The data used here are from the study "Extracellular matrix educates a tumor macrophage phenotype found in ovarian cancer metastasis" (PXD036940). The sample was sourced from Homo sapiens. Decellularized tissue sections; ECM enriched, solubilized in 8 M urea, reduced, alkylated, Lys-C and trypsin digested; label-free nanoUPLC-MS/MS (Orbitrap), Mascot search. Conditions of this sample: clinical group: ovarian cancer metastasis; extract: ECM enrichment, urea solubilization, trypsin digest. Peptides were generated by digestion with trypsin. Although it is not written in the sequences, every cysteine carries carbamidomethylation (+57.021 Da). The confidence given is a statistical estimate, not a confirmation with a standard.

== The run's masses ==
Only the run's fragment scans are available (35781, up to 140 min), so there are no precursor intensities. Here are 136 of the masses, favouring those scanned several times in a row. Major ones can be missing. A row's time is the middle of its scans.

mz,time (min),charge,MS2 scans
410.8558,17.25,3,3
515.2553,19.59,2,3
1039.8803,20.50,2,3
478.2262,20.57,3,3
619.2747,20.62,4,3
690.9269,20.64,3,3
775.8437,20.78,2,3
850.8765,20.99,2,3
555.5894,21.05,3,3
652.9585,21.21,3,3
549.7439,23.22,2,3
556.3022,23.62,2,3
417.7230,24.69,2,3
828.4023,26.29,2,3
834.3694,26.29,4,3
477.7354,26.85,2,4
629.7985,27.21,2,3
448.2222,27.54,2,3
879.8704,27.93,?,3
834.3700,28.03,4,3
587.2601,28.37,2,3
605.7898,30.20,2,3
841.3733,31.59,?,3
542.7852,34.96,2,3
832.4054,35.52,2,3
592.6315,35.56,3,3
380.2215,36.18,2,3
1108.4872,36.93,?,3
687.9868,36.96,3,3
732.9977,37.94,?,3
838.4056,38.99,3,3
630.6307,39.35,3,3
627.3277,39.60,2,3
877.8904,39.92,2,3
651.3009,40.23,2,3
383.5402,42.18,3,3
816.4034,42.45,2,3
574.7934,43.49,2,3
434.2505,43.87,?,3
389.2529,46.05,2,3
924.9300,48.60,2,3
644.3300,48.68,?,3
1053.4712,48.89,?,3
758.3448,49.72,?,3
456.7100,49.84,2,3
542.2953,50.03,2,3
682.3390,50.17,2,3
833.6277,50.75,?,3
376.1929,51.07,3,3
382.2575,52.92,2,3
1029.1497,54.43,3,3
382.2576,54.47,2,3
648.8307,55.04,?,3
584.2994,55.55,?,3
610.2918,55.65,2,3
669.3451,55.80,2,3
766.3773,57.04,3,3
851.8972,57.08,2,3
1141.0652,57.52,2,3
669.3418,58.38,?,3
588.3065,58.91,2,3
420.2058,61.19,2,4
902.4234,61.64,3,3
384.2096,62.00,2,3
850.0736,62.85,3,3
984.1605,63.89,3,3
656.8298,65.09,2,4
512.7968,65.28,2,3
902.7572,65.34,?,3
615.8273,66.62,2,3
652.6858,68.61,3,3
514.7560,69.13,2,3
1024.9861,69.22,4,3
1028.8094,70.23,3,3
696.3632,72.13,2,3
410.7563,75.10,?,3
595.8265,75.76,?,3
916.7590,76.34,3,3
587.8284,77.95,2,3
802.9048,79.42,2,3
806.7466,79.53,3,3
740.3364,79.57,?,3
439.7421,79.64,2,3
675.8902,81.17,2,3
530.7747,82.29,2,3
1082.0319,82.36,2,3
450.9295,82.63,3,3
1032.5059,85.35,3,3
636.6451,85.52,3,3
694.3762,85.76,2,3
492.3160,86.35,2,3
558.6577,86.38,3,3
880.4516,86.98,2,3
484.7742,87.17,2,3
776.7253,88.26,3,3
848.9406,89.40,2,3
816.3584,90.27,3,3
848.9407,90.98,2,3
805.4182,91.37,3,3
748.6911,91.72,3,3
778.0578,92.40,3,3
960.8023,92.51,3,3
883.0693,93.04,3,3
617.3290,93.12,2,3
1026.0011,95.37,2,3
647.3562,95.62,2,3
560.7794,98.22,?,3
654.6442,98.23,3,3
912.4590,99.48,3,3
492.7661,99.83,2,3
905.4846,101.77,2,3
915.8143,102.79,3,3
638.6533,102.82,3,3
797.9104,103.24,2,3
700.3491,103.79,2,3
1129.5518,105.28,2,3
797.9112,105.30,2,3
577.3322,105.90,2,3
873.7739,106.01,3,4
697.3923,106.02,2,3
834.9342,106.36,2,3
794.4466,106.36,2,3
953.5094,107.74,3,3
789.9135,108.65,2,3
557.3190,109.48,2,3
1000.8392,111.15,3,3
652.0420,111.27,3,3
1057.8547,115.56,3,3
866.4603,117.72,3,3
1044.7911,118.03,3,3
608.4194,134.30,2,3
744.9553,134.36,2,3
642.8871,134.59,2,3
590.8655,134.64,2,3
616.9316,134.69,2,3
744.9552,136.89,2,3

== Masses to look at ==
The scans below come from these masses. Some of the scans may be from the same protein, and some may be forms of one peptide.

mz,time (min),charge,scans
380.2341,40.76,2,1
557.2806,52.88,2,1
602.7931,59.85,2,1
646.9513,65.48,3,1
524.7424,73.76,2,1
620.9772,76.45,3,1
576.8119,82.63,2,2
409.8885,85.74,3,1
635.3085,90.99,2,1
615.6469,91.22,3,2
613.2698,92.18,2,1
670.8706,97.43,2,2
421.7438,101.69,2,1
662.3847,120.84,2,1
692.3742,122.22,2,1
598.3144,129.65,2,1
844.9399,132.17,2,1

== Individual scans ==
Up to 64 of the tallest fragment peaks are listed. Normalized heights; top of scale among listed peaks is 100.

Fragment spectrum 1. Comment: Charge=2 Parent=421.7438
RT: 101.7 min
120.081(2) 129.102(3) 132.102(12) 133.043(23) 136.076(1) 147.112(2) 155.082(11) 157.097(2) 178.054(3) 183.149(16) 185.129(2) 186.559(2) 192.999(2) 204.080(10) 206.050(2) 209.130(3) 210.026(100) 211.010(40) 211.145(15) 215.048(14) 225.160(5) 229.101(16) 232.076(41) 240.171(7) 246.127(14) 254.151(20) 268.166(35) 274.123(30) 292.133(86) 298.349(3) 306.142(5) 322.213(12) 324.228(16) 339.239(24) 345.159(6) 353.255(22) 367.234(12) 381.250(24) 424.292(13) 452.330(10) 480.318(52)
Labelled peaks: 132.102 y(1) +I, 292.133 y(2) +C, 157.097 b(2) +VG, 254.151 b(3) +P, 367.234 b(4) +L, 480.318 b(5) +L, 274.123 y(2)-H2O, 345.159 y(3)-H2O, 129.102 a(2), 339.239 a(4), 268.166 internal GPL, 324.228 internal PLL, 381.250 internal GPLL, 133.043 imm(C(cam))
Leading candidate: VGPLLACI (75%); or VGPLLACL (20%)
Protein: Myeloperoxidase (MPO, P05164) (or a close relative)

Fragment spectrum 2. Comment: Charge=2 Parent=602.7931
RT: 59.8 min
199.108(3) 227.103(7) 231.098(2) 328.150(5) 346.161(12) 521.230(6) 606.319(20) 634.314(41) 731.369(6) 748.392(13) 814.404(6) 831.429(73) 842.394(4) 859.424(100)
Labelled peaks: 346.161 y(3) +PET, 521.230 b(4), 634.314 b(5) +L, 731.369 b(6) +P, 859.424 b(7) +Q, 231.098 y(2)-H2O, 328.150 y(3)-H2O, 842.394 b(7)-NH3, 606.319 a(5), 831.429 a(7), 199.108 internal PE-CO, 227.103 internal PE
Leading candidate: RFCGLPQPET (90%)
Protein: Myeloperoxidase (MPO, P05164)

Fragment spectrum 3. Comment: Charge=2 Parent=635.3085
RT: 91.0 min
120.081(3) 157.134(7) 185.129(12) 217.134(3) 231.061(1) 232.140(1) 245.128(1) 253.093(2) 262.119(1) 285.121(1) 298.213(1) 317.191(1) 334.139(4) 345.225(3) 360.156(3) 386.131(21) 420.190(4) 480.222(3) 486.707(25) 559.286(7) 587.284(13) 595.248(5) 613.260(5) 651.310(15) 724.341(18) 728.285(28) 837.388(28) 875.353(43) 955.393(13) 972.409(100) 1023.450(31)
Labelled peaks: 386.131 y(3) +HDD, 613.260 y(5) +NL, 728.285 y(6) +D, 875.353 y(7) +F, 972.409 y(8) +P, 486.707 y(8)++, 185.129 b(2) +AL, 298.213 b(3) +L, 231.061 y(2)-H2O, 595.248 y(5)-H2O, 157.134 a(2), 217.134 internal PF-CO, 245.128 internal PF, 253.093 internal HD, 360.156 internal PFD, 480.222 internal DNLH, 587.284 internal PFDNL, 724.341 internal PFDNLH, 120.081 imm(F)
Leading candidate: ALLPFDNLHDD (99%)
Protein: Myeloperoxidase (MPO, P05164) (or a close relative)

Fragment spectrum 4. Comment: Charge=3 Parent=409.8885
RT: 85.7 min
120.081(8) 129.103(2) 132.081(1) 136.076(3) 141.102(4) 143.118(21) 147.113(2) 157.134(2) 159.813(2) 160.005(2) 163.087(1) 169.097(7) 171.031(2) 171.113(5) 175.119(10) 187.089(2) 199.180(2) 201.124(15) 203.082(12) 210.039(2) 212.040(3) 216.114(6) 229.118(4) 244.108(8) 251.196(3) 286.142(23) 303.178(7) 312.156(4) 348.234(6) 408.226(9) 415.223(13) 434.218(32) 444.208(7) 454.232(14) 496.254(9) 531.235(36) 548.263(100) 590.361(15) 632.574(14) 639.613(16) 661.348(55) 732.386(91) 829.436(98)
Labelled peaks: 175.119 y(1) +R, 303.178 y(2) +Q, 434.218 y(3) +M, 548.263 y(4) +N, 661.348 y(5) +L, 732.386 y(6) +A, 829.436 y(7) +P, 415.223 y(7)++, 171.113 b(2) +GL, 286.142 b(3) +D, 531.235 y(4)-NH3, 143.118 a(2), 141.102 internal PA-CO, 169.097 internal PA, 201.124 internal LD-CO, 229.118 internal LD
Leading candidate: GLDLPALNMQR (99%)
Protein: Myeloperoxidase (MPO, P05164)

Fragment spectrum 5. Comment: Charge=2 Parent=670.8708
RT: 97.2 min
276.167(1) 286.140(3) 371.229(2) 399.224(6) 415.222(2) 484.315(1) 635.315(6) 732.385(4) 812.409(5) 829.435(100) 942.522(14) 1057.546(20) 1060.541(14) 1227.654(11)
Compared with scan 4, this peptide measures about 113.08 Da heavier. Recurring here: that scan's y(6), y(7) and y(7)++. Moved by the same mass: scan 4's b(3) to 399.224 (b(4) here).
Labelled peaks: 732.385 y(6), 829.435 y(7) +P, 415.222 y(7)++, 942.522 y(8) +L, 1057.546 y(9) +D, 1227.654 y(11) +GL, 399.224 b(4), 812.409 y(7)-NH3, 371.229 a(4), 286.140 internal GLD
Leading candidate: IGLDLPALNMQR (90%)
Protein: Myeloperoxidase (MPO, P05164)

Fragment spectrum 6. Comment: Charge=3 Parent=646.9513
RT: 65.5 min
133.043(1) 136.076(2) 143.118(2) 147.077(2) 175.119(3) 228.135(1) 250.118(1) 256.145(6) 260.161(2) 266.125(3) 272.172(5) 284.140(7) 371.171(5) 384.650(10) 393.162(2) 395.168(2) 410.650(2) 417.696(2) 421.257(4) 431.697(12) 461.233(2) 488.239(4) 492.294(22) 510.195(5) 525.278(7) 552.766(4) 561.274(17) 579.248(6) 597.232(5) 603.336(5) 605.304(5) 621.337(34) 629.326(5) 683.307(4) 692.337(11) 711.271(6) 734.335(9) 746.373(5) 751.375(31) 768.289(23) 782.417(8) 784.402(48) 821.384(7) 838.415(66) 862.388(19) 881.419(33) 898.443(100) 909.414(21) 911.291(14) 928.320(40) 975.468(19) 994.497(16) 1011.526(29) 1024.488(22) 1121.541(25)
Labelled peaks: 175.119 y(1) +R, 421.257 y(3) +FV, 492.294 y(4) +A, 621.337 y(5) +E, 784.402 y(6) +Y, 898.443 y(7) +N, 1011.526 y(8) +I, 266.125 b(3) +AGH, 395.168 b(4) +E, 510.195 b(5) +D, 597.232 b(6) +S, 711.271 b(7) +N, 768.289 b(8) +G, 384.650 b(8)++, 928.320 b(9) +C, 881.419 y(7)-NH3, 994.497 y(8)-NH3, 911.291 b(9)-NH3, 228.135 internal IN, 133.043 imm(C(cam)), 136.076 imm(Y)
Leading candidate: AGHEDSNGCINYEAFVR (99%)
Protein: Myosin light polypeptide 6 (MYL6, P60660)

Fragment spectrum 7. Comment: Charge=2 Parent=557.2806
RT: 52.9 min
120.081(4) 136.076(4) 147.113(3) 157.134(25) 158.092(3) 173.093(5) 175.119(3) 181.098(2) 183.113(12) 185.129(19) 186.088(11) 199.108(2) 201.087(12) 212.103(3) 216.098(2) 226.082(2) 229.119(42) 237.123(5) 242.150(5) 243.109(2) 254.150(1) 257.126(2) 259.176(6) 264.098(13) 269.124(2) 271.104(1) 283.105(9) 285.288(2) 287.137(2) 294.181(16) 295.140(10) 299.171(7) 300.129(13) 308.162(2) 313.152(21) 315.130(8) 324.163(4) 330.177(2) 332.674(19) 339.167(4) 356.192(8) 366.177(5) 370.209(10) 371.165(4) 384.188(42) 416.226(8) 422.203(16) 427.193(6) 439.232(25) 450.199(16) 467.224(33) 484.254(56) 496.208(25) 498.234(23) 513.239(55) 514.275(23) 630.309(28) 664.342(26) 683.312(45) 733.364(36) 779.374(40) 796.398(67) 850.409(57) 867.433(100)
Labelled peaks: 630.309 y(6), 185.129 b(2) +AL, 242.150 b(3) +G, 370.209 b(4) +Q, 484.254 b(5) +N, 796.398 b(8) +PTN, 867.433 b(9) +A, 229.119 y(2)-H2O, 467.224 b(5)-NH3, 664.342 b(7)-H2O, 779.374 b(8)-NH3, 850.409 b(9)-NH3, 157.134 a(2), 158.092 internal GQ-CO, 173.093 internal AE-CO, 181.098 internal PT-H2O, 186.088 internal GQ, 199.108 internal PT, 201.087 internal AE, 212.103 internal NP, 216.098 internal TN, 243.109 internal QN, 269.124 internal TNA-H2O, 287.137 internal TNA, 295.140 internal NPT-H2O, 299.171 internal LGQ, 300.129 internal GQN, 313.152 internal NPT, 315.130 internal NAE, 384.188 internal PTNA, 427.193 internal NPTN
Leading candidate: ALGQNPTNAEV (99%)
Protein: Myosin light polypeptide 6 (MYL6, P60660) (or a close relative)

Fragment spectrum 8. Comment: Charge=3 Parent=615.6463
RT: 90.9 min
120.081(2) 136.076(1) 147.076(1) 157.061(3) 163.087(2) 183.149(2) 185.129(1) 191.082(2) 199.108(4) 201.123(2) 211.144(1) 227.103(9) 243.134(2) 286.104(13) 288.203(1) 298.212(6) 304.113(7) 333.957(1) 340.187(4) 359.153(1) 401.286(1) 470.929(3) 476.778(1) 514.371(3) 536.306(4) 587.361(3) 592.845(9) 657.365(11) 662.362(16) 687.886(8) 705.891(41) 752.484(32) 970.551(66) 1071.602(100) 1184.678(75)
Labelled peaks: 288.203 y(2) +LR, 401.286 y(3) +L, 514.371 y(4) +L, 752.484 y(6) +HT, 970.551 y(8) +SM, 1071.602 y(9) +T, 536.306 y(9)++, 1184.678 y(10) +L, 592.845 y(10)++, 657.365 y(11)++ +E, 705.891 y(12)++ +P, 304.113 b(3) +SSE, 476.778 y(8)-H2O++, 157.061 b(2)-H2O, 286.104 b(3)-H2O, 147.076 a(2), 199.108 internal PE-CO, 227.103 internal PE, 243.134 internal EL, 340.187 internal PEL
Leading candidate: SSEMPELTSMHTLLLR (99%)
Protein: Myeloperoxidase (MPO, P05164)

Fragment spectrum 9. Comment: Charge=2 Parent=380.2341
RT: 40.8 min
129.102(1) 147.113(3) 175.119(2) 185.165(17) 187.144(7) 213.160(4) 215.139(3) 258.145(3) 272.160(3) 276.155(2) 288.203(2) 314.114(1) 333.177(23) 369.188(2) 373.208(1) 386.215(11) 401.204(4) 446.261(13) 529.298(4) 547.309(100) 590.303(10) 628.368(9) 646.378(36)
Labelled peaks: 147.113 y(1) +K, 276.155 y(2) +E, 333.177 y(3) +G, 446.261 y(4) +L, 547.309 y(5) +T, 646.378 y(6) +V, 213.160 b(2) +LV, 129.102 y(1)-H2O, 258.145 y(2)-H2O, 529.298 y(5)-H2O, 628.368 y(6)-H2O, 185.165 a(2), 187.144 internal TL-CO, 215.139 internal TL, 272.160 internal TLG, 401.204 internal TLGE
Leading candidate: LVTLGEK (99%)
Protein: Myosin light polypeptide 6 (MYL6, P60660)

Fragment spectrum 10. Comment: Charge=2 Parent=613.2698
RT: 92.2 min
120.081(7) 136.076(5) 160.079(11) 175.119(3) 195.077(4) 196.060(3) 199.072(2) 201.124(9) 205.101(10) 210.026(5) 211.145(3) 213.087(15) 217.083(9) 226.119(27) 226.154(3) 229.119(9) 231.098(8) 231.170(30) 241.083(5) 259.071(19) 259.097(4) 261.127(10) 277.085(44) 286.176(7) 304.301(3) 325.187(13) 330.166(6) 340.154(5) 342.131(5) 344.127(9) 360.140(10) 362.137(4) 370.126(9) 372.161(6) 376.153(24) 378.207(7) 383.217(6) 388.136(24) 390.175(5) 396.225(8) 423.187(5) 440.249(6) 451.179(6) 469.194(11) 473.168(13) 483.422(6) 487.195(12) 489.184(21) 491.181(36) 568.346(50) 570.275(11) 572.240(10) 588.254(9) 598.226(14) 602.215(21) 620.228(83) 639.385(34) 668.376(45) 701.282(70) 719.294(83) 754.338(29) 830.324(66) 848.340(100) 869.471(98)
Labelled peaks: 231.170 y(2) +LV, 378.207 y(3) +M(ox), 362.137 b(3) +MTE, 491.181 b(4) +E, 620.228 b(5) +E, 719.294 b(6) +V, 848.340 b(7) +E, 344.127 b(3)-H2O, 473.168 b(4)-H2O, 602.215 b(5)-H2O, 701.282 b(6)-H2O, 830.324 b(7)-H2O, 205.101 a(2), 201.124 internal EV-CO, 213.087 internal TE-H2O, 229.119 internal EV, 231.098 internal TE, 261.127 internal M(ox)L, 277.085 internal EM(ox), 342.131 internal TEE-H2O, 360.140 internal TEE, 370.126 internal EEE-H2O, 376.153 internal VEM(ox), 388.136 internal EEE, 489.184 internal TEEE
Leading candidate: MTEEEVEM(ox)LV (99%)
Protein: Myosin light polypeptide 6 (MYL6, P60660)

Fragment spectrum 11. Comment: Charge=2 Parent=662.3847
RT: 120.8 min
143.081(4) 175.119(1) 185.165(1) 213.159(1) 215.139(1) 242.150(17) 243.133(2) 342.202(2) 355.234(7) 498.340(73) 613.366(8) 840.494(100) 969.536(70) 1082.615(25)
Labelled peaks: 175.119 y(1) +R, 498.340 y(4) +PIL, 613.366 y(5) +D, 840.494 y(8) +GGI, 969.536 y(9) +E, 1082.615 y(10) +L, 143.081 b(1) +(carb)-V, 242.150 b(2) +V, 355.234 b(3) +L, 185.165 internal VL-CO, 213.159 internal VL, 215.139 internal LE-CO, 243.133 internal LE, 342.202 internal VLE
Leading candidate: (carb)-VVLEGGIDPILR (85%)
Protein: Myeloperoxidase (MPO, P05164)

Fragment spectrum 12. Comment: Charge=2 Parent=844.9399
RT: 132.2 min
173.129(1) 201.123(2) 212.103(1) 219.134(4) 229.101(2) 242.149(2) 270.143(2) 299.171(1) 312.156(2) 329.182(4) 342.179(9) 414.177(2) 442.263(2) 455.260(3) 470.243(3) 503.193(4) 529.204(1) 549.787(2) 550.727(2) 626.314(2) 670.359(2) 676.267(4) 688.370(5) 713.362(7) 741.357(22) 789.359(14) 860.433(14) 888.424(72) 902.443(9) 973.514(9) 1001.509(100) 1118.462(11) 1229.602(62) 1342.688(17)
Labelled peaks: 219.134 y(2) +TV, 688.370 y(6), 741.357 b(6), 888.424 b(7) +F, 1001.509 b(8) +L, 549.787 b(9)++ +P, 1229.602 b(10) +M, 1342.688 b(11) +L, 201.123 y(2)-H2O, 329.182 y(3)-H2O, 442.263 y(4)-H2O, 670.359 y(6)-H2O, 713.362 a(6), 860.433 a(7), 973.514 a(8), 229.101 internal PM, 242.149 internal LQ, 414.177 internal FEH, 470.243 internal PMLQ, 529.204 internal DFEH
Leading candidate: VLDFEHFLPMLQTV (99%)
Protein: Myosin light polypeptide 6 (MYL6, P60660)

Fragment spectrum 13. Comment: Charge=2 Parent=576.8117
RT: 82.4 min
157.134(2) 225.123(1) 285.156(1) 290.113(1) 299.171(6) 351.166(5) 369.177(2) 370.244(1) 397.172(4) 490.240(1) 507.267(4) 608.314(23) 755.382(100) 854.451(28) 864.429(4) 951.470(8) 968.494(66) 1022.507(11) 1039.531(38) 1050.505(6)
Labelled peaks: 507.267 y(4), 608.314 y(5) +T, 755.382 y(6) +F, 854.451 y(7) +V, 968.494 y(8) +N, 1039.531 y(9) +A, 299.171 b(3) +IAN, 490.240 y(4)-NH3, 951.470 y(8)-NH3, 1022.507 y(9)-NH3, 157.134 a(2), 285.156 internal ANV
Leading candidate: IANVFTNAFR (99%)
Protein: Myeloperoxidase (MPO, P05164)

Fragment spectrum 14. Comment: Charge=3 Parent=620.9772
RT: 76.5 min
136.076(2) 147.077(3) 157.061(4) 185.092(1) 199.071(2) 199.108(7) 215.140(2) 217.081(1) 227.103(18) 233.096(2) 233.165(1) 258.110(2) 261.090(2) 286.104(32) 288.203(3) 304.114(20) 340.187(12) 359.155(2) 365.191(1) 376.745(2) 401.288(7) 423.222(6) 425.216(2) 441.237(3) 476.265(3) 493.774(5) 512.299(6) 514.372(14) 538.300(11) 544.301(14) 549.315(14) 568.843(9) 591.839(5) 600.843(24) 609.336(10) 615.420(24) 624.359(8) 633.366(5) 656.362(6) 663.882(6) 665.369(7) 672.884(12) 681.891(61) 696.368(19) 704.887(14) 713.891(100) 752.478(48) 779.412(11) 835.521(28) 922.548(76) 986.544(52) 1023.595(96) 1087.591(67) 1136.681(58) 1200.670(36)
Relative to scan 8, the neutral mass is about 15.99 Da heavier. The peaks in common include that scan's b(3), y(2), y(3), y(4) and y(6). Moved by the same mass, divided by the ion's charge: scan 8's y(8) to 986.544, y(9) to 1087.591, y(9)++ to 544.301, y(10) to 1200.670, y(10)++ to 600.843.
Labelled peaks: 288.203 y(2) +LR, 401.288 y(3) +L, 514.372 y(4) +L, 615.420 y(5) +T, 752.478 y(6) +H, 376.745 y(6)++, 986.544 y(8) +SM(ox), 493.774 y(8)++, 1087.591 y(9) +T, 544.301 y(9)++, 1200.670 y(10) +L, 600.843 y(10)++, 665.369 y(11)++ +E, 713.891 y(12)++ +P, 779.412 y(13)++ +M, 304.114 b(3) +SSE, 835.521 y(7)-CH4SO, 922.548 y(8)-CH4SO, 1023.595 y(9)-CH4SO, 512.299 y(9)-CH4SO++, 1136.681 y(10)-CH4SO, 568.843 y(10)-CH4SO++, 591.839 y(10)-H2O++, 633.366 y(11)-CH4SO++, 656.362 y(11)-H2O++, 681.891 y(12)-CH4SO++, 704.887 y(12)-H2O++, 157.061 b(2)-H2O, 286.104 b(3)-H2O, 147.077 a(2), 199.071 internal SE-H2O, 199.108 internal PE-CO, 215.140 internal LT, 217.081 internal SE, 227.103 internal PE, 233.096 internal EM-CO, 261.090 internal EM, 340.187 internal PEL, 441.237 internal PELT
Leading candidate: SSEMPELTSM(ox)HTLLLR (99%)
Protein: Myeloperoxidase (MPO, P05164)

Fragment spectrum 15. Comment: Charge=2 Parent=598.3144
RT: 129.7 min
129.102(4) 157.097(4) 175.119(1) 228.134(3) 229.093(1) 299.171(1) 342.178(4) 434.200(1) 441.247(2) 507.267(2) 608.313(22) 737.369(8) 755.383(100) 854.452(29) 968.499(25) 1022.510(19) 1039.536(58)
Relative to scan 13, the neutral mass is about 43.01 Da heavier. The peaks in common include scan 13's y(4), y(5), y(6), y(7), y(8) and y(9). Shifted by that mass: scan 13's b(3) to 342.178.
Labelled peaks: 175.119 y(1) +R, 507.267 y(4) +NAF, 608.313 y(5) +T, 755.383 y(6) +F, 854.452 y(7) +V, 968.499 y(8) +N, 1039.536 y(9) +A, 157.097 b(1) +(carb)-I, 228.134 b(2) +A, 342.178 b(3) +N, 441.247 b(4) +V, 737.369 y(6)-H2O, 1022.510 y(9)-NH3, 129.102 a(1), 434.200 internal FTNA
Leading candidate: (carb)-IANVFTNAFR (85%)
Protein: Myeloperoxidase (MPO, P05164)

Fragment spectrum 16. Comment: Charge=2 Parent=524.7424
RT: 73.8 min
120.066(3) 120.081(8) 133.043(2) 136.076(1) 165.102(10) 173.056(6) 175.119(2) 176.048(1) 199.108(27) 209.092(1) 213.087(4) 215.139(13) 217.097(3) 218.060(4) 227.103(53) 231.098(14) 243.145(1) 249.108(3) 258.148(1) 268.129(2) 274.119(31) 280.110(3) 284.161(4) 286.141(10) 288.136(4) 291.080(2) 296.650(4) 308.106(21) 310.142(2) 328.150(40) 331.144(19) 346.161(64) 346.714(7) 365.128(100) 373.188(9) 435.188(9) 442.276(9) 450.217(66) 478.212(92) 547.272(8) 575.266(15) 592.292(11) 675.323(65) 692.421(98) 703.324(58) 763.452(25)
Relative to scan 2, this peptide measures about 156.10 Da lighter. Shared peaks include that scan's y(3). Shifted by that mass: that scan's b(4) to 365.128 (b(3) here), b(5) to 478.212 (b(4) here), b(6) to 575.266 (b(5) here), b(7) to 703.324 (b(6) here).
Labelled peaks: 120.066 y(1) +T, 249.108 y(2) +E, 346.161 y(3) +P, 308.106 b(2) +FC, 365.128 b(3) +G, 478.212 b(4) +L, 575.266 b(5) +P, 703.324 b(6) +Q, 231.098 y(2)-H2O, 328.150 y(3)-H2O, 280.110 a(2), 450.217 a(4), 547.272 a(5), 199.108 internal PE-CO, 209.092 internal PE-H2O, 218.060 internal CG, 227.103 internal PE, 331.144 internal CGL, 120.081 imm(F), 133.043 imm(C(cam))
Leading candidate: FCGLPQPET (99%)
Protein: Myeloperoxidase (MPO, P05164)

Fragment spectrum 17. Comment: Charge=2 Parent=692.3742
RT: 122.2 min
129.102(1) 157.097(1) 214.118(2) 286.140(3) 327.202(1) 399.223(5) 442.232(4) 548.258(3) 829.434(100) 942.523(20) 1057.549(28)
Relative to scan 5, the neutral mass is about 43.01 Da heavier. The peaks in common include that scan's y(7), y(8) and y(9). Moved by the same mass: scan 5's b(4) to 442.232.
Labelled peaks: 548.258 y(4), 829.434 y(7) +PAL, 942.523 y(8) +L, 1057.549 y(9) +D, 157.097 b(1) +(carb)-I, 214.118 b(2) +G, 327.202 b(3) +L, 442.232 b(4) +D, 129.102 a(1), 286.140 internal GLD, 399.223 internal GLDL
Leading candidate: (carb)-IGLDLPALNMQR (85%)
Protein: Myeloperoxidase (MPO, P05164)

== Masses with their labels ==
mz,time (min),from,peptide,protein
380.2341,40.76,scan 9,LVTLGEK,MYL6
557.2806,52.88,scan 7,ALGQNPTNAEV,MYL6 (or a close relative)
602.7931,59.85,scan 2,RFCGLPQPET,MPO
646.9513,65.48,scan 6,AGHEDSNGCINYEAFVR,MYL6
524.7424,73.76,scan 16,FCGLPQPET,MPO
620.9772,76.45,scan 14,SSEMPELTSM(ox)HTLLLR,MPO
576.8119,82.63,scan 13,IANVFTNAFR,MPO
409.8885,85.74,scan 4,GLDLPALNMQR,MPO
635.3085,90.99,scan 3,ALLPFDNLHDD,MPO (or a close relative)
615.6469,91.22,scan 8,SSEMPELTSMHTLLLR,MPO
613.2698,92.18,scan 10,MTEEEVEM(ox)LV,MYL6
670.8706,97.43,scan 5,IGLDLPALNMQR,MPO
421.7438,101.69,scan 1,VGPLLACI (I or L uncertain),MPO (or a close relative)
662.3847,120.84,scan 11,(carb)-VVLEGGIDPILR,MPO
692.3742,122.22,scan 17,(carb)-IGLDLPALNMQR,MPO
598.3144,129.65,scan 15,(carb)-IANVFTNAFR,MPO
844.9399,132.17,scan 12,VLDFEHFLPMLQTV,MYL6

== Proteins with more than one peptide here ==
- Scans 1, 2, 3, 4, 5, 8, 11, 13, 14, 15, 16 and 17: 9 peptides of Myeloperoxidase (MPO, P05164). These scans cover residues 375-385, 406-421, 490-499, 537-548, 579-590, 604-613 and 657-664 of its 745 residues. 2 of the peptides could also come from a close relative.
- Scans 6, 7, 9, 10 and 12: 5 peptides of Myosin light polypeptide 6 (MYL6, P60660). These scans cover residues 38-48, 64-77 and 113-146 of its 151 residues. 1 of the peptides could also come from a close relative.